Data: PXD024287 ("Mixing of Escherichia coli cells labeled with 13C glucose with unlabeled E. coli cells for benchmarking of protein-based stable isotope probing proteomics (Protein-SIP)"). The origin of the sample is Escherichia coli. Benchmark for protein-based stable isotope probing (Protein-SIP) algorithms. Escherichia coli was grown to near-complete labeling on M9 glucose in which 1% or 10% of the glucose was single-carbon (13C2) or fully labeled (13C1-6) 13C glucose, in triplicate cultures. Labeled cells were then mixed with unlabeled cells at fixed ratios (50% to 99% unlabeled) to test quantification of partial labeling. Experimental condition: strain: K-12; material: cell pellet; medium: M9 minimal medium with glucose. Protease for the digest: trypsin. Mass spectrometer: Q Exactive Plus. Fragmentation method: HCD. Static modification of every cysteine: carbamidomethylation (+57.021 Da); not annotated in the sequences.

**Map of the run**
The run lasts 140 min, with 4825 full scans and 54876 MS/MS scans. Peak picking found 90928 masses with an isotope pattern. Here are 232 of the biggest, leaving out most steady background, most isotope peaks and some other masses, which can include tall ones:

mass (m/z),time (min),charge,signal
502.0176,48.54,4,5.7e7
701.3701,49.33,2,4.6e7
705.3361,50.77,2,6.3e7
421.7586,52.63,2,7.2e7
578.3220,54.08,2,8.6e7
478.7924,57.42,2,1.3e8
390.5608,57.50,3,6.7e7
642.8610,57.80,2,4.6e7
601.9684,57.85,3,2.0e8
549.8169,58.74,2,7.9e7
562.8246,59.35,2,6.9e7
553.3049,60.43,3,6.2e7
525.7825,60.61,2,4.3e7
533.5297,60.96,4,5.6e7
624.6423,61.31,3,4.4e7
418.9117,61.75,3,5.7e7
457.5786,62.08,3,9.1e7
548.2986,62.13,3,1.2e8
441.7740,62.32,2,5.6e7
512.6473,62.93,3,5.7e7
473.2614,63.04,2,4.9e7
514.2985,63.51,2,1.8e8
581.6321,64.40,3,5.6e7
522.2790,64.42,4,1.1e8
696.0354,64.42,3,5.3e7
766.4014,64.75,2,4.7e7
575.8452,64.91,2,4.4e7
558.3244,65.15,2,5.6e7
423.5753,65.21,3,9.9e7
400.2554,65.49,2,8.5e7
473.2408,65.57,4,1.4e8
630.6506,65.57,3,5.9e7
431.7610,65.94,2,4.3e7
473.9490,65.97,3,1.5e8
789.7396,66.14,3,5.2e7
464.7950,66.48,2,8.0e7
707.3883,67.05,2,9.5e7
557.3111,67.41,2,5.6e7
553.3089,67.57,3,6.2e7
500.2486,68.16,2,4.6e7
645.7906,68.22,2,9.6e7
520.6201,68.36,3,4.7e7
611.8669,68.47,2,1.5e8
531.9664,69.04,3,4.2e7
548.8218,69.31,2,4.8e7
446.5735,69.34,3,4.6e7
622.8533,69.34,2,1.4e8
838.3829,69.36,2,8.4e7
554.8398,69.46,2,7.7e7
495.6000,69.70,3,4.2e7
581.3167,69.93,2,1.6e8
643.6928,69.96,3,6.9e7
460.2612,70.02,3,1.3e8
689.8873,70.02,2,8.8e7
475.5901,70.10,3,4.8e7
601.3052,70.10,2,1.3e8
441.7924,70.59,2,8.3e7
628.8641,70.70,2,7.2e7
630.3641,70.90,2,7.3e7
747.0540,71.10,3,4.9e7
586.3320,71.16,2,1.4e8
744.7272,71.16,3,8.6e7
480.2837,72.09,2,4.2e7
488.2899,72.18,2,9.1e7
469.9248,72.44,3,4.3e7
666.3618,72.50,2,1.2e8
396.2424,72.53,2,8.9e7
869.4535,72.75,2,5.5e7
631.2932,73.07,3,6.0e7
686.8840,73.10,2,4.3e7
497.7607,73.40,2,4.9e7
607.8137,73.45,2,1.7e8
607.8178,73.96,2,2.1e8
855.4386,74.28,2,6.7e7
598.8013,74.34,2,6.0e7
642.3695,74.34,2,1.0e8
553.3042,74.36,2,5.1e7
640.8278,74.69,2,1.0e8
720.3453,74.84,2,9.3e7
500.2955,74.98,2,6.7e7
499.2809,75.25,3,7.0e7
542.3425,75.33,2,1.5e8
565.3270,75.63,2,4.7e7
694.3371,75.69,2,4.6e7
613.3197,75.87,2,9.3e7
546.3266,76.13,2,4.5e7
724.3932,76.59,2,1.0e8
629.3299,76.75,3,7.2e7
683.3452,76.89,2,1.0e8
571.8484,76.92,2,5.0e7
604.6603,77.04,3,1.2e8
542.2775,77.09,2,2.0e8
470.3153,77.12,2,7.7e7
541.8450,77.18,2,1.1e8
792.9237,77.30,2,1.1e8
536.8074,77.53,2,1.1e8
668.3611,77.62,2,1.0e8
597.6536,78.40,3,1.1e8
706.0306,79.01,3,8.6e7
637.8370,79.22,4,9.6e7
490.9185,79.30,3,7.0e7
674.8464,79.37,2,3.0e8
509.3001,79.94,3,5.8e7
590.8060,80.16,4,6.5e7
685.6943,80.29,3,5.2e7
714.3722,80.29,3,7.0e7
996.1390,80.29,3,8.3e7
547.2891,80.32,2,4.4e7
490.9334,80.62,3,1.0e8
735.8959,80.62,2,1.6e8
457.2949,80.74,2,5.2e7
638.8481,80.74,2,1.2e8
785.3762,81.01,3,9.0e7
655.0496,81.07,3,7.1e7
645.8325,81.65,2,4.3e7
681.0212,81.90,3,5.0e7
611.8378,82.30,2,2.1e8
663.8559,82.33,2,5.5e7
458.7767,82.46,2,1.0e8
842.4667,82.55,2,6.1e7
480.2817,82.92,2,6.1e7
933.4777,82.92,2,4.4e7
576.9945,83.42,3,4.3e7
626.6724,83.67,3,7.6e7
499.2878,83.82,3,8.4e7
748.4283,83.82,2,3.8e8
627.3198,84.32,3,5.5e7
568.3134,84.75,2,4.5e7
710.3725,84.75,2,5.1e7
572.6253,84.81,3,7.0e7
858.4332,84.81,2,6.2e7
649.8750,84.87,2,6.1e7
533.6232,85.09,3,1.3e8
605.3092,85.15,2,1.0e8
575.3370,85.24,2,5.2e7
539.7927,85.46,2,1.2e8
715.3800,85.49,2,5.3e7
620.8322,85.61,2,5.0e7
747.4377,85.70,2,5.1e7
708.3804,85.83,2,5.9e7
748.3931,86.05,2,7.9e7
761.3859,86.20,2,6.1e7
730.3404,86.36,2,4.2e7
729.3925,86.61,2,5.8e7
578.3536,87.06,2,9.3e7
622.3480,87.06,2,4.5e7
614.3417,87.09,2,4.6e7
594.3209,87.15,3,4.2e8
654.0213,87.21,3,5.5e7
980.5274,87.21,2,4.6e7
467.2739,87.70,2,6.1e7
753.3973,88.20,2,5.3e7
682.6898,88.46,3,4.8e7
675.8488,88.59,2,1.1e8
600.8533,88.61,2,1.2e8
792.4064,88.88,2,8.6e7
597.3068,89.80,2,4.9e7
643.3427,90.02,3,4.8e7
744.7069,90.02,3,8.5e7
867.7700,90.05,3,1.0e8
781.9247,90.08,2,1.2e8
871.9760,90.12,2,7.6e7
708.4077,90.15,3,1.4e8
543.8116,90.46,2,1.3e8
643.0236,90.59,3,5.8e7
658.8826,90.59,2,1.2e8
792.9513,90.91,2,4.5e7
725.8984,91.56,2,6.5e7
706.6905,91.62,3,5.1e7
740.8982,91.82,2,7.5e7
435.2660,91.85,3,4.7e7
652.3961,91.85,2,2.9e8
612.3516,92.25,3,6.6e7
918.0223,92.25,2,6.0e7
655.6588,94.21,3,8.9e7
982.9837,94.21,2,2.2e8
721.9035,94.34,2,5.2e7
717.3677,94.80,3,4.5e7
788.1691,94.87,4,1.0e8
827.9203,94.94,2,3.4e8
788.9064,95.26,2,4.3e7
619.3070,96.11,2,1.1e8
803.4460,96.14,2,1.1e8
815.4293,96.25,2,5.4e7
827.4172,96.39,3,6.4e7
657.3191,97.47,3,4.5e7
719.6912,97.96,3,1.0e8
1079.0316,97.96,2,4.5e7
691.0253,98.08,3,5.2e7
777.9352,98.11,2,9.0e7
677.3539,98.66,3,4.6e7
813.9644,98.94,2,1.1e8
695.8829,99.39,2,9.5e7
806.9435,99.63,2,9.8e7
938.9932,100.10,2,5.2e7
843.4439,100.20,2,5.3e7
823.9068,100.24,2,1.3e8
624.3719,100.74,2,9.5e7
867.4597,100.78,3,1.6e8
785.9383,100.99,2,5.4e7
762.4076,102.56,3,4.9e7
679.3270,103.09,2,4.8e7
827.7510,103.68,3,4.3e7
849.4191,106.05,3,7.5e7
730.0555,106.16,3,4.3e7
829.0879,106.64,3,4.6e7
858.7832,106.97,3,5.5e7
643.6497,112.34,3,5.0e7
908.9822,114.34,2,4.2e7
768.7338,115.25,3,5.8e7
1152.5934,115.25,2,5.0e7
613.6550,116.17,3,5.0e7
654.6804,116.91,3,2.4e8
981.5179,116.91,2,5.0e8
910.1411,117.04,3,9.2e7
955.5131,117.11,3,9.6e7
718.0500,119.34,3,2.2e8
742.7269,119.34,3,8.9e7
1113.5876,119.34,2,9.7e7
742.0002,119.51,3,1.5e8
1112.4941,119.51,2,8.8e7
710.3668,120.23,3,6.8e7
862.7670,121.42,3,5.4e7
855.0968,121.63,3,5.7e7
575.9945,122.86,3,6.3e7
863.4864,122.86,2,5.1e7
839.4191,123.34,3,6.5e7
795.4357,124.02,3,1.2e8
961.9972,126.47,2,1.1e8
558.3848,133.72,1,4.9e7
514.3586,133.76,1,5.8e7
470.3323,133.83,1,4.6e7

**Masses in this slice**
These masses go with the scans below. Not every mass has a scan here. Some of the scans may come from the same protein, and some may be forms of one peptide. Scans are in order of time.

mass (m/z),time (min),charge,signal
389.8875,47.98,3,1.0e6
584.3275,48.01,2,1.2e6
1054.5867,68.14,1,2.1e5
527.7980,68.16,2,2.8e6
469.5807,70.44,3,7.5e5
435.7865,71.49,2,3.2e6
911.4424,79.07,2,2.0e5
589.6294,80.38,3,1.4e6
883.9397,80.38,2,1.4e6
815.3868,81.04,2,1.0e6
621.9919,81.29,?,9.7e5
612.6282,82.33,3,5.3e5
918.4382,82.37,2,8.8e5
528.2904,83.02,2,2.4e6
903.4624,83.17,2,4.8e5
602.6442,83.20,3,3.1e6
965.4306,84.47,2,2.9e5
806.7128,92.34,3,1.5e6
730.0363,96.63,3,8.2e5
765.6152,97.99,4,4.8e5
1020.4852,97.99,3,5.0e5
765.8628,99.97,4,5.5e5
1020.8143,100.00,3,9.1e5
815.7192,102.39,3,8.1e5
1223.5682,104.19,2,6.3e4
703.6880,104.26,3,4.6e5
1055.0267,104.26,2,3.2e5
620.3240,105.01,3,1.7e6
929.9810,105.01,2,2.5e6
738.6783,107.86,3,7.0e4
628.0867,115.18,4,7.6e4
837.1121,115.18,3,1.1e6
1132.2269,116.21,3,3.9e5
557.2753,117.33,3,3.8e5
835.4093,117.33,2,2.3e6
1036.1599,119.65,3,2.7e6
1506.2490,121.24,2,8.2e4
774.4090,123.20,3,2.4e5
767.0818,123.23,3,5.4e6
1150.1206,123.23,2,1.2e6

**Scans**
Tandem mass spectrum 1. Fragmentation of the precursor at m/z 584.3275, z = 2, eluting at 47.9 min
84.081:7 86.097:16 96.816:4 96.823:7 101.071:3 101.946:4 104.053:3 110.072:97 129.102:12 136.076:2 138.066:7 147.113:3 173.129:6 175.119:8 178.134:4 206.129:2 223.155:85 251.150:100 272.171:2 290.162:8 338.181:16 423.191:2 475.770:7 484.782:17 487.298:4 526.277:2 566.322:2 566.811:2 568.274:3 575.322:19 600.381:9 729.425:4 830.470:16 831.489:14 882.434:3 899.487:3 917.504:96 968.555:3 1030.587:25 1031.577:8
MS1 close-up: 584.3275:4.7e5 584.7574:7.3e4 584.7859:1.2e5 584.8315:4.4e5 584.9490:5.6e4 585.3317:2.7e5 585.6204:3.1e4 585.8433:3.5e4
Marked peaks: 86.097 (immonium L/I); 101.071 (immonium Q); 110.072 (immonium H); 175.119 (y1+); 223.155 (a2+); 251.150 (b2+); 338.181 (b3+); 487.298 (y4+); 568.274 (b5+); 575.322 (prec-H2O++); 600.381 (y5+); 729.425 (y6+); 830.470 (y7+); 899.487 (y8-H2O+); 917.504 (y8+); 1030.587 (y9+)
Plausible peptides:
1. HLSTEIIQAR - 99%
From: Polyamine aminopropyltransferase (speE, P66834)

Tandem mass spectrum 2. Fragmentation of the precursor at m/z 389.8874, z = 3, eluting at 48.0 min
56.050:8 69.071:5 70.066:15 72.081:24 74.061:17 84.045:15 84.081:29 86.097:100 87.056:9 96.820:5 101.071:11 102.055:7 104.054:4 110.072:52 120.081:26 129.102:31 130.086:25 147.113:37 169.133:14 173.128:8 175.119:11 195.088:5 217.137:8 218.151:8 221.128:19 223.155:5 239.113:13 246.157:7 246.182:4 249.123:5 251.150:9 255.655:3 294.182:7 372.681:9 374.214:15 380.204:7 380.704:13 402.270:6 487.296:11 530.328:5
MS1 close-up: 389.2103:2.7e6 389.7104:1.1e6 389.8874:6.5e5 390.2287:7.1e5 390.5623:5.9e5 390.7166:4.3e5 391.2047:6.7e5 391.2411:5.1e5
Same neutral mass as scan 1, in a different charge state and at about the same time. Recurring here: that scan's b2+, y1+ and y4+.
Marked peaks: 74.061 (immonium T); 84.045 (immonium E-H2O); 86.097 (immonium L/I); 101.071 (immonium Q); 102.055 (immonium E); 110.072 (immonium H); 175.119 (y1+); 223.155 (a2+); 246.157 (y2+); 251.150 (b2+); 374.214 (y3+); 487.296 (y4+)
Plausible peptides:
1. HLSTEIIQAR - 99%
From: Polyamine aminopropyltransferase (speE, P66834)

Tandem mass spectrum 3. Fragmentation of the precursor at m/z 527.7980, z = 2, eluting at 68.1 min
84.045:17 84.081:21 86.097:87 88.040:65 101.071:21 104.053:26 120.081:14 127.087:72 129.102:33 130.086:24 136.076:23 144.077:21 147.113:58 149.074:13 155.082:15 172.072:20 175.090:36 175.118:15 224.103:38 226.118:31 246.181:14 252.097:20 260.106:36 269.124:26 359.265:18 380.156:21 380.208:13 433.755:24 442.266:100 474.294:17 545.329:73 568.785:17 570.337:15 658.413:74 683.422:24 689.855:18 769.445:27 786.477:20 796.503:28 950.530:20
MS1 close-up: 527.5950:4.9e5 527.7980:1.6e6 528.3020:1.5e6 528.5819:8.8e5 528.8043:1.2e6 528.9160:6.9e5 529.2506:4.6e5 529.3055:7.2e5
Marked peaks: 84.045 (immonium Q-NH3); 84.081 (immonium K-NH3); 86.097 (immonium L/I); 88.040 (immonium D); 101.071 (immonium Q); 127.087 (int. GP-CO); 129.102 (y1-H2O+); 130.086 (y1-NH3+); 144.077 (a2+); 147.113 (y1+); 155.082 (int. GP); 172.072 (b2+); 226.118 (int. PQ); 246.181 (y2+); 252.097 (b3-NH3+); 269.124 (b3+); 359.265 (y3+); 380.156 (b4-NH3+); 433.755 (y8-NH3++); 442.266 (y8++); 474.294 (y4+); 545.329 (y5+); 658.413 (y6+); 769.445 (y7-NH3+); 786.477 (y7+)
Plausible peptides:
1. NGPQLADLVK - 99%
From: Glutamate--tRNA ligase (gltX, P04805)

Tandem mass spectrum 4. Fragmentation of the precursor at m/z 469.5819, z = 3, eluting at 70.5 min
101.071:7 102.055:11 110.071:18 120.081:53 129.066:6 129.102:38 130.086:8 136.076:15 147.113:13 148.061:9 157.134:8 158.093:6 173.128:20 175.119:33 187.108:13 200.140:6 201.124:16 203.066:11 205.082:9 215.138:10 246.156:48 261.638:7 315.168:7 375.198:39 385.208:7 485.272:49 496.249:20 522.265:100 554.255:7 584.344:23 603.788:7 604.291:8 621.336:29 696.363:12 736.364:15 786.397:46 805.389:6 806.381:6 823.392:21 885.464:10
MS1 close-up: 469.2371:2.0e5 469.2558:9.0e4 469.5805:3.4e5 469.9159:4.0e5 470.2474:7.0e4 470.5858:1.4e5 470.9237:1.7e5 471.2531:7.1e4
Marked peaks: 102.055 (immonium E); 120.081 (immonium F); 158.093 (y1-NH3+); 175.119 (y1+); 187.108 (int. VS); 200.140 (b2+); 203.066 (int. SD); 246.156 (y2+); 261.638 (y4++); 315.168 (b3+); 375.198 (y3+); 385.208 (int. N(+0.98)GLV); 485.272 (b5+); 522.265 (y4+); 584.344 (b6+); 604.291 (y11++); 621.336 (y5+); 736.364 (y6+); 786.397 (b8+); 805.389 (y7-H2O+); 806.381 (y7-NH3+); 823.392 (y7+); 885.464 (b9+)
Plausible peptides:
1. KAN(+0.98)GLVSDVFEAR - 95%
From: Amidophosphoribosyltransferase (purF, P0AG16)

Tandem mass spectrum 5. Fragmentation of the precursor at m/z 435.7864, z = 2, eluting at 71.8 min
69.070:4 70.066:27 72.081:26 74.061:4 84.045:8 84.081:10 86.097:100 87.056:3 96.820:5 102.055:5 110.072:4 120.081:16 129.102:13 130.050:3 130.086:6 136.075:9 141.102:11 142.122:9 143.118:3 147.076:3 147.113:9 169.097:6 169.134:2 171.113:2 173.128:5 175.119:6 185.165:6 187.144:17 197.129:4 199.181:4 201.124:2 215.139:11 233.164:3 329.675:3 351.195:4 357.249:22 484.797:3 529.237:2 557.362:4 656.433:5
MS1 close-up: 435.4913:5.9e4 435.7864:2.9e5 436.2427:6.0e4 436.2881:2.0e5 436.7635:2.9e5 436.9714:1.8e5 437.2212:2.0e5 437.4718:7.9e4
Marked peaks: 70.066 (immonium P); 72.081 (immonium V); 74.061 (immonium T); 84.081 (immonium K-NH3); 86.097 (immonium L/I); 129.102 (y1-H2O+); 130.086 (y1-NH3+); 147.113 (y1+); 173.128 (int. TV-CO); 187.144 (a2+); 197.129 (b2-H2O+); 201.124 (int. TV); 215.139 (b2+); 357.249 (y3+); 557.362 (y5+); 656.433 (y6+)
Plausible peptides:
1. ITVSIPLK - 99%
From: Met repressor (metJ, P0A8U8)

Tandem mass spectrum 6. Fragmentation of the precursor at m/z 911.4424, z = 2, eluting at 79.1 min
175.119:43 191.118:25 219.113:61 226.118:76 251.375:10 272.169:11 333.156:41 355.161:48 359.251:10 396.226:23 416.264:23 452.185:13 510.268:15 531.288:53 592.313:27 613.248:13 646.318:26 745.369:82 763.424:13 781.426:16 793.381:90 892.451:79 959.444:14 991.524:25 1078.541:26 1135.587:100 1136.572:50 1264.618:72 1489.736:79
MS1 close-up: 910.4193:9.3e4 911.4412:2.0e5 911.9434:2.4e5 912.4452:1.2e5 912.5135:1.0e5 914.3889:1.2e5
Marked peaks: 175.119 (y1+); 191.118 (a2+); 219.113 (b2+); 226.118 (int. PQ); 333.156 (b3+); 355.161 (int. PQE); 416.264 (y3+); 531.288 (y4+); 646.318 (y5+); 745.369 (y13++); 793.381 (y6+); 892.451 (y7+); 991.524 (y8+); 1078.541 (y9+); 1135.587 (y10+); 1264.618 (y11+); 1489.736 (y13+)
Plausible peptides:
1. FANPQEGSVVFDDQIR - 99%
From: Glutamate--tRNA ligase (gltX, P04805)

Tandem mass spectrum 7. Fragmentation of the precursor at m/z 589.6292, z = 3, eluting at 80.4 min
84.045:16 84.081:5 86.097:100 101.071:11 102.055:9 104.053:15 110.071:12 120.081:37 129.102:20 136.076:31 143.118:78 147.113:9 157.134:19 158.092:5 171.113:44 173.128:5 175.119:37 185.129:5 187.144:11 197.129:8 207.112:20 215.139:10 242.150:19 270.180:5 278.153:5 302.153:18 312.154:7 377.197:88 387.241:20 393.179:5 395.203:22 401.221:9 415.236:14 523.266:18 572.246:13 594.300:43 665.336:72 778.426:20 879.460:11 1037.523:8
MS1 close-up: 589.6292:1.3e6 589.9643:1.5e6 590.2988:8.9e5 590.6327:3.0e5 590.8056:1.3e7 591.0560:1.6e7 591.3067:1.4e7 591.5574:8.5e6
Marked peaks: 84.045 (immonium E-H2O); 86.097 (immonium L/I); 101.071 (immonium Q); 102.055 (immonium E); 104.053 (immonium M); 136.076 (immonium Y); 143.118 (a2+); 157.134 (int. AI-CO); 158.092 (y1-NH3+); 171.113 (b2+); 175.119 (y1+); 185.129 (int. AI); 187.144 (int. TI-CO); 197.129 (int. TI-H2O); 215.139 (int. TI); 242.150 (b3+); 395.203 (y3+); 523.266 (y4+); 594.300 (y5+); 665.336 (y6+); 778.426 (y7+); 879.460 (y8+)
Plausible peptides:
1. AVAIDMESATIAAQGYR - 99%
From: AMP nucleosidase (amn, P0AE13)

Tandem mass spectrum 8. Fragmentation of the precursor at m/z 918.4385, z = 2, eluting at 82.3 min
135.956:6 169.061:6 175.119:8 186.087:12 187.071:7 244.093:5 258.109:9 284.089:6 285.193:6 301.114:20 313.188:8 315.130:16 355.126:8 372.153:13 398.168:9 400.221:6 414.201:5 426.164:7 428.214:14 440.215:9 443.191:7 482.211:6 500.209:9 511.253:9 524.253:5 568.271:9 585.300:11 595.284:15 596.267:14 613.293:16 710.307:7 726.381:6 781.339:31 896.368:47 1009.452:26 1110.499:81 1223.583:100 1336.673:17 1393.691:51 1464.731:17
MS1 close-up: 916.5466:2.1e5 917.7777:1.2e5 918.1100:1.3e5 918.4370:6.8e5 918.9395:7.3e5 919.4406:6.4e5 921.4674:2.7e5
Marked peaks: 169.061 (b2-NH3+); 175.119 (y1+); 186.087 (b2+); 187.071 (int. DA); 244.093 (int. QD); 258.109 (int. DAA); 284.089 (b3-NH3+); 301.114 (b3+); 313.188 (int. AAGI); 315.130 (int. QDA); 355.126 (b4-NH3+); 372.153 (b4+); 414.201 (int. IDAN); 426.164 (b5-NH3+); 443.191 (b5+); 482.211 (y3+); 500.209 (b6+); 585.300 (a7+); 595.284 (b7-H2O+); 596.267 (y4+); 613.293 (b7+); 710.307 (y5+); 726.381 (b8+); 781.339 (y6+); 896.368 (y7+); 1009.452 (y8+); 1110.499 (y9+); 1223.583 (y10+); 1336.673 (y11+); 1393.691 (y12+); 1464.731 (y13+)
Plausible peptides:
1. GQDAAGIITIDANNCFR - 99%
From: Amidophosphoribosyltransferase (purF, P0AG16)

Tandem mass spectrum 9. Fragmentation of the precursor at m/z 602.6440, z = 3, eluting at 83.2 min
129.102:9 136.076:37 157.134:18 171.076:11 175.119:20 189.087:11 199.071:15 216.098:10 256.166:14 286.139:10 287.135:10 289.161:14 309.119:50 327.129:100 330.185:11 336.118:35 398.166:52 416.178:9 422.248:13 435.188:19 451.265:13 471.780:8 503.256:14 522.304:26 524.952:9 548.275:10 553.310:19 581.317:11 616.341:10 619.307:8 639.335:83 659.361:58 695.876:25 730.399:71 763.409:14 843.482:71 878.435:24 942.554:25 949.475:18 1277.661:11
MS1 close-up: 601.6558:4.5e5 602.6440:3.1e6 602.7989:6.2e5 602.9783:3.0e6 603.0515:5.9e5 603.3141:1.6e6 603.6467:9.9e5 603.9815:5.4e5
Marked peaks: 136.076 (immonium Y); 175.119 (y1+); 189.087 (a2+); 199.071 (b2-H2O+); 216.098 (int. SQ); 286.139 (int. IGD); 287.135 (int. SQA); 327.129 (b3-H2O+); 330.185 (y5++); 336.118 (int. GDY); 398.166 (b4-H2O+); 416.178 (b4+); 422.248 (y7++); 435.188 (int. GDYV); 451.265 (y3+); 471.780 (y8++); 522.304 (y4+); 553.310 (y9++); 639.335 (y11++); 659.361 (y5+); 695.876 (y12++); 730.399 (y6+); 843.482 (y7+); 942.554 (y8+); 1277.661 (y11+)
Plausible peptides:
1. ESQAIGDYVLAHAYLR - 99%
From: AMP nucleosidase (amn, P0AE13)
Apparently also in the isolation window: AALADFIVDNR (2+, m/z 602.82): 256.166 (b3+); 289.161 (y2+); 503.256 (y4+); 616.341 (y5+); 763.409 (y6+); 878.435 (y7+); 949.475 (y8+)

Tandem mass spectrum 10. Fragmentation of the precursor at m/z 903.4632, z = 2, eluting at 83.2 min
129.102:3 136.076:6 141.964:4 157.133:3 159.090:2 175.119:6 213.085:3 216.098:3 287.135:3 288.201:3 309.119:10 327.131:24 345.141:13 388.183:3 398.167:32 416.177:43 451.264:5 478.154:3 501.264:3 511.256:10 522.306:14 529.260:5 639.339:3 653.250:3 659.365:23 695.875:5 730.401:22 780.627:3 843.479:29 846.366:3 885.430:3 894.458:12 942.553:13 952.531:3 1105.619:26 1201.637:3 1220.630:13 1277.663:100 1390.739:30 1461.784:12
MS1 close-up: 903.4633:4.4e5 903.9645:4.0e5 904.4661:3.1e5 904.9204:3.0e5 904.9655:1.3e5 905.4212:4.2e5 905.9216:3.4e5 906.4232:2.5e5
Same neutral mass as scan 9, in a different charge state and at about the same time. The peaks in common include scan 9's y4+, y5+, y6+, y7+, y8+, y11+, y11++ and y12++.
Marked peaks: 136.076 (immonium Y); 175.119 (y1+); 216.098 (int. SQ); 287.135 (int. SQA); 288.201 (y2+); 327.131 (b3-H2O+); 345.141 (b3+); 388.183 (a4+); 398.167 (b4-H2O+); 416.177 (b4+); 451.264 (y3+); 501.264 (a5+); 511.256 (b5-H2O+); 522.306 (y4+); 529.260 (b5+); 639.339 (y11++); 659.365 (y5+); 695.875 (y12++); 730.401 (y6+); 843.479 (y7+); 846.366 (b8-H2O+); 894.458 (prec-H2O++); 942.553 (y8+); 1105.619 (y9+); 1220.630 (y10+); 1277.663 (y11+); 1390.739 (y12+); 1461.784 (y13+)
Plausible peptides:
1. ESQAIGDYVLAHAYLR - 99%
From: AMP nucleosidase (amn, P0AE13)

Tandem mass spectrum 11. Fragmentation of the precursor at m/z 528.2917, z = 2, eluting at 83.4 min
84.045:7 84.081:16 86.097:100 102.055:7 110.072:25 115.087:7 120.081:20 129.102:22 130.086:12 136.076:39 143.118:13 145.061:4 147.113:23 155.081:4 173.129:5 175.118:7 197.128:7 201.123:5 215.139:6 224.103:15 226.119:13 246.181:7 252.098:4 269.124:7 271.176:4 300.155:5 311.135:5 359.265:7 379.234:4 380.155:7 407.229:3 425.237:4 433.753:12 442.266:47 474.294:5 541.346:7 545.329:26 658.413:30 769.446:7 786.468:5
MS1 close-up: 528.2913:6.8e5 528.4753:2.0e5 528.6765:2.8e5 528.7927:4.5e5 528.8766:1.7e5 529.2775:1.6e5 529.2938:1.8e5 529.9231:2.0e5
Compared with scan 3, the neutral mass is about 0.99 Da heavier. Shared peaks include scan 3's y1+, y2+, y3+, y4+, y5+, y6+, y7+ and y8++.
Marked peaks: 84.045 (immonium Q-NH3); 84.081 (immonium K-NH3); 86.097 (immonium L/I); 129.102 (y1-H2O+); 130.086 (y1-NH3+); 145.061 (a2+); 147.113 (y1+); 155.081 (int. GP); 226.119 (int. PQ); 246.181 (y2+); 252.098 (b3-H2O+); 300.155 (int. LAD); 359.265 (y3+); 380.155 (b4-H2O+); 433.753 (y8-NH3++); 442.266 (y8++); 474.294 (y4+); 545.329 (y5+); 658.413 (y6+); 769.446 (y7-NH3+); 786.468 (y7+)
Plausible peptides:
1. N(+0.98)GPQLADLVK - 98%
From: Glutamate--tRNA ligase (gltX, P04805)

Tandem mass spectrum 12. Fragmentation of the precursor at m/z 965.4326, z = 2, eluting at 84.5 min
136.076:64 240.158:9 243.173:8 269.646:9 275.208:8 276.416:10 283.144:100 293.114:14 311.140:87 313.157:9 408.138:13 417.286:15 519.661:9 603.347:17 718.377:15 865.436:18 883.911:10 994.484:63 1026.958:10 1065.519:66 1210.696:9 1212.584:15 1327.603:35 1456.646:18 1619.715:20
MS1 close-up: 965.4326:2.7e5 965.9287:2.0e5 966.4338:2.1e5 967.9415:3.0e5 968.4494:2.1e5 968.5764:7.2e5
Marked peaks: 136.076 (immonium Y); 275.208 (y2+); 283.144 (a2+); 293.114 (int. YE); 311.140 (b2+); 408.138 (int. YED); 417.286 (y4+); 603.347 (y6+); 718.377 (y7+); 865.436 (y8+); 883.911 (y15++); 994.484 (y9+); 1065.519 (y10+); 1212.584 (y11+); 1327.603 (y12+); 1456.646 (y13+); 1619.715 (y14+)
Plausible peptides:
1. YFYEDFAEFDADAAKK - 99%
From: Glutamate--tRNA ligase (gltX, P04805)

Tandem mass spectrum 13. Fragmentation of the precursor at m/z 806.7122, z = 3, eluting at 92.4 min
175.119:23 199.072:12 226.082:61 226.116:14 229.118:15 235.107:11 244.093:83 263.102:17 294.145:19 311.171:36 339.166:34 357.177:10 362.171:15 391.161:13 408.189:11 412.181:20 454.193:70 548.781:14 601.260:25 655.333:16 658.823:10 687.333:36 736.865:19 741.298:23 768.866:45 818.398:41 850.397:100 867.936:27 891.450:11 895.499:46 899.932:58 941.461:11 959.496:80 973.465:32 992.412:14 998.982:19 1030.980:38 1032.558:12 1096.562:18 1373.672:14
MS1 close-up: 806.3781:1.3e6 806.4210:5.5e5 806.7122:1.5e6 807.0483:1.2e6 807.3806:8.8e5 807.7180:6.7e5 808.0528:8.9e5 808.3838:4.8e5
Marked peaks: nothing assigned
Plausible peptides: not identified

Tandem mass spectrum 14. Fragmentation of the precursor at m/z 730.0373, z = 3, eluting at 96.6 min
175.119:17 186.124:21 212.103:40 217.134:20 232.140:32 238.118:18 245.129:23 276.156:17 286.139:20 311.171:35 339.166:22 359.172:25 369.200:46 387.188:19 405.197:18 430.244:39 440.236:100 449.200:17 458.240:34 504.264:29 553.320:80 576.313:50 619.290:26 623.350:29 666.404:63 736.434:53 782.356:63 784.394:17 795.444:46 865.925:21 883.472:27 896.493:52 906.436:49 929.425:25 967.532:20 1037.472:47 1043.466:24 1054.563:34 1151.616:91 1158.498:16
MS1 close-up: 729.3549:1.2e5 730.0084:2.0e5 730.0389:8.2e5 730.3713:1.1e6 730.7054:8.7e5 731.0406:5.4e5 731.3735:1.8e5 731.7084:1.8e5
Marked peaks: 175.119 (y1+); 212.103 (int. PN); 217.134 (a2+); 232.140 (y2+); 245.129 (b2+); 286.139 (int. GID); 311.171 (int. PNV); 359.172 (b3+); 369.200 (y3+); 430.244 (a4+); 440.236 (y4+); 449.200 (int. YGID); 458.240 (b4+); 553.320 (y5+); 576.313 (y11++); 666.404 (y6+); 784.394 (y15++); 795.444 (y7+); 865.925 (y16++); 896.493 (y8+); 906.436 (b8+); 967.532 (y9+); 1037.472 (b9+); 1054.563 (y10+); 1151.616 (y11+)
Plausible peptides:
1. FPNVYGIDMPSATELIAHGR - 90%
From: Amidophosphoribosyltransferase (purF, P0AG16)

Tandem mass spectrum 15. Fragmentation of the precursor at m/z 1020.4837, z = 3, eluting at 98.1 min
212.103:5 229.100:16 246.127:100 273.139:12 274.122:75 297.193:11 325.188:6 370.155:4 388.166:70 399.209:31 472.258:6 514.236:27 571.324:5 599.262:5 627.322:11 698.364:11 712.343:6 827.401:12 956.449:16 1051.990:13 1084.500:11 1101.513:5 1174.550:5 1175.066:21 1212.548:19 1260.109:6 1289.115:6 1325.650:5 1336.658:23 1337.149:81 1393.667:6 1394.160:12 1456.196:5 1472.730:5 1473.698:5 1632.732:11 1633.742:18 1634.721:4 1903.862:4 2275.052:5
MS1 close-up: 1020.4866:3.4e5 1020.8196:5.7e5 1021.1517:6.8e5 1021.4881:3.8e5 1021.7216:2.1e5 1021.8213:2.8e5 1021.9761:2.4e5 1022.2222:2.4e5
Marked peaks: 212.103 (int. NP); 246.127 (a2+); 274.122 (b2+); 325.188 (int. LNP); 370.155 (b3-H2O+); 388.166 (b3+); 399.209 (y3+); 472.258 (int. PGGIF); 514.236 (y4+); 571.324 (int. PGGIFV); 599.262 (b6+); 627.322 (y5+); 698.364 (y6+); 712.343 (b7+); 827.401 (y7+); 956.449 (y8+); 1084.500 (y9+); 1174.550 (y20++); 1212.548 (y10+); 1325.650 (y11+); 1336.658 (y24++); 1393.667 (y25++); 1394.160 (y25++ M+1); 1472.730 (y12+); 1632.732 (y13+); 1633.742 (y13+ M+1)
Plausible peptides:
1. CLNPGGIFVAQNGVCFLQQEEAIDSHR - 99%
From: Polyamine aminopropyltransferase (speE, P66834)

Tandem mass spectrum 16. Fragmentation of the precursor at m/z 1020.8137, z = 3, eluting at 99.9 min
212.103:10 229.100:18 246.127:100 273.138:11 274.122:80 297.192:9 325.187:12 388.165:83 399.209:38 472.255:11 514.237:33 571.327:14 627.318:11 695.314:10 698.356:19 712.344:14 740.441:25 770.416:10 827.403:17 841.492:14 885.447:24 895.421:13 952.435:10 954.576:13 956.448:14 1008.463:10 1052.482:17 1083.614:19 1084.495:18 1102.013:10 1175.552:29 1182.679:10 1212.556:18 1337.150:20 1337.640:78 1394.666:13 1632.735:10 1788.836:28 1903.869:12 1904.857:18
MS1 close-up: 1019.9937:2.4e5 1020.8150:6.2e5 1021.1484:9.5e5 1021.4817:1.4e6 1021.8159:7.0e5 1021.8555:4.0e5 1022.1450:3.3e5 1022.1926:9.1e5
Relative to scan 15, the neutral mass is about 0.99 Da heavier. Recurring here: that scan's y4+, y5+, y6+, y7+, y8+, y9+, y10+ and y13+. Moved by the same mass, divided by the ion's charge: scan 15's y24++ to 1337.150.
Marked peaks: 212.103 (int. NP); 246.127 (a2+); 274.122 (b2+); 325.187 (int. LNP); 388.165 (b3+); 399.209 (y3+); 472.255 (int. PGGIF); 514.237 (y4+); 571.327 (int. PGGIFV); 627.318 (y5+); 695.314 (b7-NH3+); 698.356 (y6+); 712.344 (b7+); 827.403 (y7+); 952.435 (y16++); 956.448 (y8+); 1084.495 (y9+); 1212.556 (y10+); 1337.150 (y24++); 1632.735 (y13+); 1788.836 (y15+); 1903.869 (y16+); 1904.857 (y16+ M+1)
Plausible peptides:
1. CLNPGGIFVAQN(+0.98)GVCFLQQEEAIDSHR - 95%
From: Polyamine aminopropyltransferase (speE, P66834)

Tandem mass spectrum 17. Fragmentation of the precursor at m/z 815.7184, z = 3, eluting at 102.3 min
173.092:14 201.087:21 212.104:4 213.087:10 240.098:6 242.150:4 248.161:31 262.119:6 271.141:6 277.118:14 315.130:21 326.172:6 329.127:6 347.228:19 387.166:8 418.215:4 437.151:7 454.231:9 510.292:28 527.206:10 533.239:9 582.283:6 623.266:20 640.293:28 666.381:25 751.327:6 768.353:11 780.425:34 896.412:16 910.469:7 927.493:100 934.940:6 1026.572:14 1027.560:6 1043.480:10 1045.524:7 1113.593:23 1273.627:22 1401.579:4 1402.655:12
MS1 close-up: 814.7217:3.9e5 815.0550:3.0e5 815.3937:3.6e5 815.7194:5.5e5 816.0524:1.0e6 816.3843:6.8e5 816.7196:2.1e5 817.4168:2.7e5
Marked peaks: 173.092 (a2+); 201.087 (b2+); 212.104 (int. NP); 213.087 (int. PD); 242.150 (int. IQ); 248.161 (y2+); 262.119 (int. FN); 271.141 (int. NGV); 277.118 (int. FE); 315.130 (b3+); 326.172 (int. PDI); 347.228 (y3+); 437.151 (int. FEC); 454.231 (int. PDIQ); 510.292 (y4+); 527.206 (b5+); 533.239 (int. QQFE); 623.266 (b6-NH3+); 640.293 (b6+); 666.381 (y6+); 751.327 (b7-NH3+); 768.353 (b7+); 780.425 (y7+); 896.412 (b8+); 910.469 (y8-NH3+); 927.493 (y8+); 1043.480 (b9+); 1113.593 (y10+); 1273.627 (y11+); 1401.579 (b12-H2O+); 1402.655 (y12+)
Plausible peptides:
1. AENPDIQQFECSVFNGVYVTK - 99%
From: Amidophosphoribosyltransferase (purF, P0AG16)

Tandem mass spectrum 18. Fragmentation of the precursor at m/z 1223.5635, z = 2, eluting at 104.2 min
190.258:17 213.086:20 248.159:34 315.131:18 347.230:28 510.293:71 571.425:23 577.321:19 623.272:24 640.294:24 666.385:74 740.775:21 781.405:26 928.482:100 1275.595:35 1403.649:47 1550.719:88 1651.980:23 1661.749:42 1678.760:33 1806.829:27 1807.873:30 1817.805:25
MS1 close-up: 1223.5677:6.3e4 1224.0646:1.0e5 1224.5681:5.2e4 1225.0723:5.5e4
Against scan 17, the neutral mass is about 0.98 Da heavier. Shared peaks include that scan's b3+, b6+, y2+, y3+, y4+ and y6+. Moved by the same mass: that scan's y7+ to 781.405, y8+ to 928.482, y12+ to 1403.649.
Marked peaks: 213.086 (int. PD); 248.159 (y2+); 315.131 (b3+); 347.230 (y3+); 510.293 (y4+); 623.272 (b6-NH3+); 640.294 (b6+); 666.385 (y6+); 781.405 (y7+); 928.482 (y8+); 1403.649 (y12+); 1550.719 (y13+); 1661.749 (y14-NH3+); 1678.760 (y14+); 1806.829 (y15+)
Plausible peptides:
1. AENPDIQQFECSVFN(+0.98)GVYVTK - 99%
From: Amidophosphoribosyltransferase (purF, P0AG16)

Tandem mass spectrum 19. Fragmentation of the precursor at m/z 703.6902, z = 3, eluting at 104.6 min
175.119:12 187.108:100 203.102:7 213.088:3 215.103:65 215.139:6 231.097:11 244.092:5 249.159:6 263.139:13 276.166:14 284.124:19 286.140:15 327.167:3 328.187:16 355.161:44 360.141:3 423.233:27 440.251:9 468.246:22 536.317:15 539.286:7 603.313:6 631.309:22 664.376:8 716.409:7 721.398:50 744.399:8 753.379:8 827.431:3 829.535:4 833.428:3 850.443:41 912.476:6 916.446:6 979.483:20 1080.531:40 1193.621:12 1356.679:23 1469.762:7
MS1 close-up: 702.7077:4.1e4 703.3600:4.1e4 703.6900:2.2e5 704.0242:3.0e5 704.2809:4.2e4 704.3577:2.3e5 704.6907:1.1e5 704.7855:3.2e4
Marked peaks: 175.119 (y1+); 187.108 (a2+); 203.102 (int. TE-CO); 213.088 (int. TE-H2O); 215.103 (b2+); 215.139 (int. IT); 231.097 (int. TE); 276.166 (y2+); 284.124 (int. PGE); 286.140 (b3+); 355.161 (int. APGE); 360.141 (int. TEE); 423.233 (y3+); 468.246 (int. PGEAI); 536.317 (y4+); 631.309 (int. PGEAIY); 664.376 (y5+); 721.398 (y6+); 753.379 (b8+); 850.443 (y7+); 916.446 (b9+); 979.483 (y8+); 1080.531 (y9+); 1193.621 (y10+); 1356.679 (y11+); 1469.762 (y12+)
Plausible peptides:
1. DVAPGEAIYITEEGQLFTR - 99%
From: Amidophosphoribosyltransferase (purF, P0AG16)

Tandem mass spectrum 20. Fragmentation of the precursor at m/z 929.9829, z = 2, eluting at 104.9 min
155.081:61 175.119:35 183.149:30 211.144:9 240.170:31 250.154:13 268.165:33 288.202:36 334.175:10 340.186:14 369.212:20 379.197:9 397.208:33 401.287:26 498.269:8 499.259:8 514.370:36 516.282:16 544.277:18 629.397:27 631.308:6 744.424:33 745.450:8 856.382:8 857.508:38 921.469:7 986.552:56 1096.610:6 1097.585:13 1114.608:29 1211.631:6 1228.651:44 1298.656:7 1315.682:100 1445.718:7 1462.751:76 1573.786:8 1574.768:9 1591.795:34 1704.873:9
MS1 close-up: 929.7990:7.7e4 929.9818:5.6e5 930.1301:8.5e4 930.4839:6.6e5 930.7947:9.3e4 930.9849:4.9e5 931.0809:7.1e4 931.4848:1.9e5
Marked peaks: 155.081 (b2+); 175.119 (y1+); 183.149 (int. PI-CO); 211.144 (int. PI); 240.170 (a3+); 250.154 (b3-H2O+); 268.165 (b3+); 288.202 (y2+); 340.186 (int. PIE); 369.212 (a4+); 379.197 (b4-H2O+); 397.208 (b4+); 401.287 (y3+); 514.370 (y4+); 516.282 (a5+); 544.277 (b5+); 629.397 (y5+); 631.308 (b6+); 744.424 (y6+); 856.382 (b8-NH3+); 857.508 (y7+); 921.469 (prec-NH3++); 986.552 (y8+); 1097.585 (y9-NH3+); 1114.608 (y9+); 1211.631 (y10-NH3+); 1228.651 (y10+); 1298.656 (y11-NH3+); 1315.682 (y11+); 1445.718 (y12-NH3+); 1462.751 (y12+); 1573.786 (y13-H2O+); 1574.768 (y13-NH3+); 1591.795 (y13+); 1704.873 (y14+)
Plausible peptides:
1. GPIEFSNQELDDLIIR - 99%
From: Glutamate--tRNA ligase (gltX, P04805)

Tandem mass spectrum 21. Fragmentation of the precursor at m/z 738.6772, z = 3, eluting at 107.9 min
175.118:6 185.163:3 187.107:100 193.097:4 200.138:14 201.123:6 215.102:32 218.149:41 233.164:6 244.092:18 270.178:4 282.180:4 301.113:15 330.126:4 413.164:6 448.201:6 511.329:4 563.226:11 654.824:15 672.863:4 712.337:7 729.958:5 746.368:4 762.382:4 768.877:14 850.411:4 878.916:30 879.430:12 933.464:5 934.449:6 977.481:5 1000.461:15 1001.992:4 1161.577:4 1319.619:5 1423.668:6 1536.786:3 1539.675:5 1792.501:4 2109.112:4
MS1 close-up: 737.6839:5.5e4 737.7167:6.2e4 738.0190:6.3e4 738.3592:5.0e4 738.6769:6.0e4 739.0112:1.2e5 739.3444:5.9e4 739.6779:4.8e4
Marked peaks: 187.107 (a2+); 200.138 (y2-H2O+); 201.123 (y2-NH3+); 215.102 (b2+); 218.149 (y2+); 244.092 (int. DQ); 301.113 (int. DQG); 330.126 (b3+); 448.201 (y4+); 563.226 (y5+); 654.824 (y11++); 712.337 (y12++); 768.877 (y13++); 850.411 (y14++); 878.916 (y15++); 933.464 (y8+); 1000.461 (y17++); 1161.577 (y10+); 1423.668 (y12+)
Plausible peptides:
1. DVDQGYLDFLDTLRN(+0.98)DDAK - 98%
From: Amidophosphoribosyltransferase (purF, P0AG16)

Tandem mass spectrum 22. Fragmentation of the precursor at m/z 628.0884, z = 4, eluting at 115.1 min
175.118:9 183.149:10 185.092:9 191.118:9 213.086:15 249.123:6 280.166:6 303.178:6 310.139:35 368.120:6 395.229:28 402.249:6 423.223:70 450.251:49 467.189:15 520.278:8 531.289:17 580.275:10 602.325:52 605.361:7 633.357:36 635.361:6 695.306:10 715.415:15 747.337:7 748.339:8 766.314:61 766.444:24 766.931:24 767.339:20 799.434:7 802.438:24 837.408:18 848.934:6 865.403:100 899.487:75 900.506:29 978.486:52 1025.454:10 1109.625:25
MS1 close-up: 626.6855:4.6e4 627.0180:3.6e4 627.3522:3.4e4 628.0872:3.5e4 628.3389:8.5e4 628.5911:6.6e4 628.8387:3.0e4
Marked peaks: 175.118 (y1+); 185.092 (int. PS); 213.086 (int. PD); 303.178 (y2+); 310.139 (int. PPD); 368.120 (b3+); 395.229 (int. PIPS); 402.249 (y3+); 423.223 (int. LPPD); 450.251 (y8++); 467.189 (b4+); 520.278 (int. PPDIP); 531.289 (y4+); 580.275 (b5+); 602.325 (y5+); 633.357 (int. PPDIPI); 695.306 (b6+); 715.415 (y6+); 748.339 (b7-H2O+); 802.438 (y7+); 837.408 (a8+); 865.403 (b8+); 899.487 (y8+); 978.486 (b9+); 1109.625 (y10+)
Plausible peptides:
1. DDHVLDAVLPPDIPIPSIAEVQR - 99%
From: AMP nucleosidase (amn, P0AE13)

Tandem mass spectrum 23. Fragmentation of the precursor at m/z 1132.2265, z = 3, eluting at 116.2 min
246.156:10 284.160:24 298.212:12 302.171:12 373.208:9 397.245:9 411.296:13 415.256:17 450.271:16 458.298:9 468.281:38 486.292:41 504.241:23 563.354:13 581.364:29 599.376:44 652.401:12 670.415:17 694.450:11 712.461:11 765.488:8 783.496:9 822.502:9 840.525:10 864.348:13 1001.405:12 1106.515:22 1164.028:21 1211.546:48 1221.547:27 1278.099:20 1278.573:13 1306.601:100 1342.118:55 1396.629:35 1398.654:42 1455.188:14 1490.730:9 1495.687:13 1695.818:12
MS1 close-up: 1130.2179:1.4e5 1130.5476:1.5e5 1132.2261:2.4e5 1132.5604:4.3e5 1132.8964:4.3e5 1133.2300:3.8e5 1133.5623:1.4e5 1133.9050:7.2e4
Marked peaks: 246.156 (y2+); 284.160 (b3-H2O+); 298.212 (int. LLA); 302.171 (b3+); 397.245 (b4-H2O+); 411.296 (int. LLAI); 415.256 (b4+); 458.298 (a5+); 468.281 (b5-H2O+); 486.292 (b5+); 504.241 (y4+); 581.364 (b6-H2O+); 599.376 (b6+); 694.450 (b7-H2O+); 712.461 (b7+); 765.488 (b8-H2O+); 783.496 (b8+); 822.502 (b9-H2O+); 840.525 (b9+); 864.348 (y7+); 1001.405 (y8+); 1106.515 (y21++); 1164.028 (y22++); 1211.546 (y10+); 1221.547 (y23++); 1278.099 (y24++); 1306.601 (y25++); 1342.118 (y26++); 1396.629 (y12+); 1398.654 (y27++); 1455.188 (y28++); 1490.730 (y29++); 1495.687 (y13+); 1695.818 (y15+)
Plausible peptides:
1. STLLAILAGLDDGSSGEVSLVGQPLHNMDEEAR - 99%
From: Uncharacterized ABC transporter ATP-binding protein YbbA (ybbA, P0A9T9)

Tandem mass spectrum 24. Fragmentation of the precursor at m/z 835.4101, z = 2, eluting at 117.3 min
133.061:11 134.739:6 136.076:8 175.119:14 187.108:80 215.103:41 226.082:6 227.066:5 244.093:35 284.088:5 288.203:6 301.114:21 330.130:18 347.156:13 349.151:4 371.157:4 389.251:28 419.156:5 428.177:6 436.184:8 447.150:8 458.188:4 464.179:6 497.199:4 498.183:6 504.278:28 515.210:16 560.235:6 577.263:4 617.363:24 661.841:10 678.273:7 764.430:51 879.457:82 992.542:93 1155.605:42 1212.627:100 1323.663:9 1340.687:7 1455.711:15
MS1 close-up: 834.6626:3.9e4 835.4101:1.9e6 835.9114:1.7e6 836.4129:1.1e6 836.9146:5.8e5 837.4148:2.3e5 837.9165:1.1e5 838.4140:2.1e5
Against scan 21, this peptide measures about 544.20 Da lighter. Recurring here: that scan's b2+ and b3+. Moved by the same mass: that scan's y8+ to 389.251 (y3+ here), y10+ to 617.363 (y5+ here), y12+ to 879.457 (y7+ here).
Marked peaks: 136.076 (immonium Y); 175.119 (y1+); 187.108 (a2+); 215.103 (b2+); 244.093 (int. DQ); 288.203 (y2+); 301.114 (int. DQG); 330.130 (b3+); 349.151 (int. QGY); 389.251 (y3+); 458.188 (b4+); 464.179 (int. DQGY); 497.199 (b5-H2O+); 498.183 (b5-NH3+); 504.278 (y4+); 515.210 (b5+); 617.363 (y5+); 661.841 (y11-H2O++); 678.273 (b6+); 764.430 (y6+); 879.457 (y7+); 992.542 (y8+); 1155.605 (y9+); 1212.627 (y10+); 1323.663 (y11-NH3+); 1340.687 (y11+); 1455.711 (y12+)
Plausible peptides:
1. DVDQGYLDFLDTLR - 99%
From: Amidophosphoribosyltransferase (purF, P0AG16)

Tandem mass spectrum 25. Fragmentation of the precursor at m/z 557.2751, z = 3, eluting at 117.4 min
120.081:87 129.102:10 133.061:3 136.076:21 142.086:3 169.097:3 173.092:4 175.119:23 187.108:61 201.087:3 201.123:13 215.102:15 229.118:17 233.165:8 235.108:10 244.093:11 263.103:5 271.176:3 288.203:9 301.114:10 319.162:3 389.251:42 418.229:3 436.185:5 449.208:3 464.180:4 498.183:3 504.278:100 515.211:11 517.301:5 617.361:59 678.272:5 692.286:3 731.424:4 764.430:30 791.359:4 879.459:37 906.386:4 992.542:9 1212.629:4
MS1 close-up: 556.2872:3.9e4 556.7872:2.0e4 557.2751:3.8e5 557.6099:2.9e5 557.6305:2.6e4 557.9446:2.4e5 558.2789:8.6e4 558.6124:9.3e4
Same neutral mass as scan 24, at another charge and at about the same time. Shared peaks include that scan's y2+, y3+, y4+, y5+, y6+, y7+, y8+ and y10+.
Marked peaks: 120.081 (immonium F); 136.076 (immonium Y); 175.119 (y1+); 187.108 (a2+); 201.123 (int. LD-CO); 215.102 (b2+); 229.118 (int. LD); 235.108 (int. DF-CO); 244.093 (int. DQ); 263.103 (int. DF); 271.176 (y2-NH3+); 288.203 (y2+); 301.114 (int. DQG); 389.251 (y3+); 464.180 (int. DQGY); 498.183 (b5-NH3+); 504.278 (y4+); 515.211 (b5+); 617.361 (y5+); 678.272 (b6+); 764.430 (y6+); 791.359 (b7+); 879.459 (y7+); 906.386 (b8+); 992.542 (y8+); 1212.629 (y10+)
Plausible peptides:
1. DVDQGYLDFLDTLR - 99%
From: Amidophosphoribosyltransferase (purF, P0AG16)

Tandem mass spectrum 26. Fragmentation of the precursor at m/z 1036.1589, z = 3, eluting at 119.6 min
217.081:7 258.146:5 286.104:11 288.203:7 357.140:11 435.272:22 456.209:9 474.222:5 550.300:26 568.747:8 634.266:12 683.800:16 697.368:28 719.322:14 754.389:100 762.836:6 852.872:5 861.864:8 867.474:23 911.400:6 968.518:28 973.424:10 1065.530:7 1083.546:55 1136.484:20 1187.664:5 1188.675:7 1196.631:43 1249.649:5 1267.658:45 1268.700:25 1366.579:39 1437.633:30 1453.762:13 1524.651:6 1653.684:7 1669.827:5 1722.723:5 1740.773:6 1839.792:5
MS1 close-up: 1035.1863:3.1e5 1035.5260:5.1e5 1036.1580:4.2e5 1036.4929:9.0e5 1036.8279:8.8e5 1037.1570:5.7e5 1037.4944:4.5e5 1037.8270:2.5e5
Marked peaks: 217.081 (int. SE); 258.146 (int. VAS); 288.203 (y2+); 435.272 (y3+); 550.300 (y4+); 568.747 (b9++); 634.266 (b10++); 683.800 (b11++); 697.368 (y5+); 719.322 (b12++); 754.389 (y6+); 762.836 (b13++); 861.864 (b15-H2O++); 867.474 (y7+); 911.400 (b16-H2O++); 968.518 (y8+); 973.424 (b8+); 1065.530 (y9-H2O+); 1083.546 (y9+); 1136.484 (b9+); 1196.631 (y10+); 1249.649 (y11-H2O+); 1267.658 (y11+); 1366.579 (b11+); 1437.633 (b12+); 1453.762 (y13+); 1524.651 (b13+); 1653.684 (b14+); 1669.827 (y15+); 1722.723 (b15-H2O+); 1839.792 (b16+)
Plausible peptides:
1. DIDENRTEYMVASESVALDTLGFDFLR - 99%
From: Amidophosphoribosyltransferase (purF, P0AG16)

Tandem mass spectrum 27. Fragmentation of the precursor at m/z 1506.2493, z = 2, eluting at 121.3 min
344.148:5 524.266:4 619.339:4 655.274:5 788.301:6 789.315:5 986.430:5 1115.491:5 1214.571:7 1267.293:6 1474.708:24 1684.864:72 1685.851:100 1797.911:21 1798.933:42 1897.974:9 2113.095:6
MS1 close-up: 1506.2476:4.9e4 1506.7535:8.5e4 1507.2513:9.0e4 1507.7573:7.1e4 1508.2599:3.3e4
Marked peaks: 655.274 (b5-H2O+); 788.301 (b6+); 1115.491 (b9+); 1214.571 (b10+); 1474.708 (y13+); 1684.864 (y15+); 1797.911 (y16+)
Plausible peptides:
1. EWEDLDIDVVIPIPETSCDIALEIAR - 60%
2. other - 40%
From: Amidophosphoribosyltransferase (purF, P0AG16), if the peptide is right

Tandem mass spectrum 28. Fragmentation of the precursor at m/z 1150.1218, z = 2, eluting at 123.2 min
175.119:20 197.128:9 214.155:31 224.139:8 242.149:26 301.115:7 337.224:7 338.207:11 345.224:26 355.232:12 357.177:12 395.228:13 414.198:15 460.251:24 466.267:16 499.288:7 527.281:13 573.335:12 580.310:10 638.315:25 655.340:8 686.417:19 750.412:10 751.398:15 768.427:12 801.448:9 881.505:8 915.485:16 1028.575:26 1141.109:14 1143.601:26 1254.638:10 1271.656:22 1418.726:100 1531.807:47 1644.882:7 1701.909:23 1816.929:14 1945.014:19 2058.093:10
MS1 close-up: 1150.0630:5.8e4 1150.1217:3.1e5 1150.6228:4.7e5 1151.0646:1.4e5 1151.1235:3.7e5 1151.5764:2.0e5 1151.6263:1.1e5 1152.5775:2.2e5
Marked peaks: 175.119 (y1+); 214.155 (a2+); 224.139 (b2-H2O+); 242.149 (b2+); 301.115 (int. GADG); 337.224 (b3-H2O+); 338.207 (b3-NH3+); 345.224 (y3+); 355.232 (b3+); 357.177 (int. QDL); 395.228 (b4-NH3+); 460.251 (y4+); 466.267 (b5-NH3+); 573.335 (y5+); 580.310 (b6-H2O+); 638.315 (b7-NH3+); 655.340 (b7+); 686.417 (y6+); 750.412 (b8-H2O+); 751.398 (b8-NH3+); 768.427 (b8+); 801.448 (y7+); 881.505 (b9+); 915.485 (y8+); 1028.575 (b10+); 1141.109 (prec-H2O++); 1143.601 (y10+); 1254.638 (b12-NH3+); 1271.656 (b12+); 1418.726 (y12+); 1531.807 (y13+); 1644.882 (y14+); 1701.909 (y15+); 1816.929 (y16+); 1945.014 (y18+); 2058.093 (y19+)
Plausible peptides:
1. QIIGADGLIFQDLNDLIDAVR - 99%
From: Amidophosphoribosyltransferase (purF, P0AG16)

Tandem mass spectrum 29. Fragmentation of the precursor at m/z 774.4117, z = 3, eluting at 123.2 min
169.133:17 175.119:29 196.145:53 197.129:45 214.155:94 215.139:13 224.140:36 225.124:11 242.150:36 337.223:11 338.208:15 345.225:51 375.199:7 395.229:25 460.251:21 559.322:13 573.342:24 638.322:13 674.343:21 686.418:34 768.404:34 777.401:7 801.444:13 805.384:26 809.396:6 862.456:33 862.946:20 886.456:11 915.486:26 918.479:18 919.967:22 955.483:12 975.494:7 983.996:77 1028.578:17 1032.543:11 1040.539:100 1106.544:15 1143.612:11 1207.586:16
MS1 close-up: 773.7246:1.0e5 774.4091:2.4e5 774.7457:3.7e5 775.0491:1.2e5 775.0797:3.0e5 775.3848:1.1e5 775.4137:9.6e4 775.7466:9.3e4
Compared with scan 28, the neutral mass is about 21.98 Da heavier. Shared peaks include scan 28's b10+, y1+, y3+, y4+, y5+, y6+, y7+ and y8+.
Marked peaks: 175.119 (y1+); 214.155 (a2+); 224.140 (b2-H2O+); 225.124 (b2-NH3+); 242.150 (b2+); 337.223 (b3-H2O+); 338.208 (b3-NH3+); 345.225 (y3+); 395.229 (b4-NH3+); 460.251 (y4+); 573.342 (y5+); 686.418 (y6+); 768.404 (prec-H2O+++); 777.401 (y13++); 801.444 (y7+); 862.456 (y15++); 915.486 (y8+); 919.967 (y16++); 955.483 (y17++); 983.996 (y18++); 1028.578 (b10+); 1040.539 (y19++)
Plausible peptides:
1. QIIGADGLIFQDLNDLIDAVR with a sodium ion in place of a proton (+21.982 Da); the site is not settled - 90%
From: Amidophosphoribosyltransferase (purF, P0AG16)

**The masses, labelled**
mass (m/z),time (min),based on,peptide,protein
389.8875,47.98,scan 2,HLSTEIIQAR,speE
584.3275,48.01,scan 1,HLSTEIIQAR,speE
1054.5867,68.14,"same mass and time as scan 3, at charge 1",NGPQLADLVK,gltX
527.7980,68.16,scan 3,NGPQLADLVK,gltX
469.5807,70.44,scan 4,KAN(+0.98)GLVSDVFEAR,purF
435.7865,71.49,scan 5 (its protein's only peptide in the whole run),ITVSIPLK,metJ (rests on one peptide)
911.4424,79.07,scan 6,FANPQEGSVVFDDQIR,gltX
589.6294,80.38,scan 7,AVAIDMESATIAAQGYR,amn
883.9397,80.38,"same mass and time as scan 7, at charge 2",AVAIDMESATIAAQGYR,amn
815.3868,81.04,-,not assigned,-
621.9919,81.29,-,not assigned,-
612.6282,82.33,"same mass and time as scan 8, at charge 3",GQDAAGIITIDANNCFR,purF
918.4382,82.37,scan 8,GQDAAGIITIDANNCFR,purF
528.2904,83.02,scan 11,N(+0.98)GPQLADLVK,gltX
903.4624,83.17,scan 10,ESQAIGDYVLAHAYLR,amn
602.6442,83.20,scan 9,ESQAIGDYVLAHAYLR,amn
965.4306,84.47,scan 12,YFYEDFAEFDADAAKK,gltX
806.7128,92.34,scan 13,not assigned,-
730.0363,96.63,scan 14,FPNVYGIDMPSATELIAHGR,purF
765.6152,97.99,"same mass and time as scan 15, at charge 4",CLNPGGIFVAQNGVCFLQQEEAIDSHR,speE
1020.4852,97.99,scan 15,CLNPGGIFVAQNGVCFLQQEEAIDSHR,speE
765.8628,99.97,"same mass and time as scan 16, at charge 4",CLNPGGIFVAQN(+0.98)GVCFLQQEEAIDSHR,speE
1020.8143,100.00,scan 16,CLNPGGIFVAQN(+0.98)GVCFLQQEEAIDSHR,speE
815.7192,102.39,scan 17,AENPDIQQFECSVFNGVYVTK,purF
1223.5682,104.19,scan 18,AENPDIQQFECSVFN(+0.98)GVYVTK,purF
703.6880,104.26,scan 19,DVAPGEAIYITEEGQLFTR,purF
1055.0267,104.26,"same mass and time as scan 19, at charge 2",DVAPGEAIYITEEGQLFTR,purF
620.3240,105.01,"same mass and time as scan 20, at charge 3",GPIEFSNQELDDLIIR,gltX
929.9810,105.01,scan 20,GPIEFSNQELDDLIIR,gltX
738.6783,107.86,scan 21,DVDQGYLDFLDTLRN(+0.98)DDAK,purF
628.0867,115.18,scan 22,DDHVLDAVLPPDIPIPSIAEVQR,amn
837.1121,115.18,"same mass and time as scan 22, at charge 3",DDHVLDAVLPPDIPIPSIAEVQR,amn
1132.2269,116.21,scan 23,STLLAILAGLDDGSSGEVSLVGQPLHNMDEEAR,ybbA
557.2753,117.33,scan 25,DVDQGYLDFLDTLR,purF
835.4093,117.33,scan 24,DVDQGYLDFLDTLR,purF
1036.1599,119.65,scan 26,DIDENRTEYMVASESVALDTLGFDFLR,purF
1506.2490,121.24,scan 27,EWEDLDIDVVIPIPETSCDIALEIAR (uncertain),"purF, if the peptide is right"
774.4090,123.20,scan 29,QIIGADGLIFQDLNDLIDAVR with a sodium ion in place of a proton (+21.982 Da); the site is not settled,purF
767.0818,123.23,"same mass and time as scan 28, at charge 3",QIIGADGLIFQDLNDLIDAVR,purF
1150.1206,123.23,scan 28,QIIGADGLIFQDLNDLIDAVR,purF

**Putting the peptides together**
- Scans 1, 2, 15 and 16: 2 peptides of Polyamine aminopropyltransferase (speE, P66834). These scans cover residues 181-207 and 244-253 of its 288 residues.
- Scans 3, 6, 11, 12 and 20: 4 peptides of Glutamate--tRNA ligase (gltX, P04805). These scans cover residues 142-173, 336-345 and 363-378 of its 471 residues.
- Scans 4, 8, 14, 17, 18, 19, 21, 24, 25, 26, 28 and 29: 9 peptides of Amidophosphoribosyltransferase (purF, P0AG16). These scans cover residues 28-44, 47-59, 197-242, 402-421 and 428-488 of its 505 residues. Scan 27 may belong here too.
- Scans 7, 9, 10 and 22: 3 peptides of AMP nucleosidase (amn, P0AE13). These scans cover residues 311-349 and 399-415 of its 484 residues.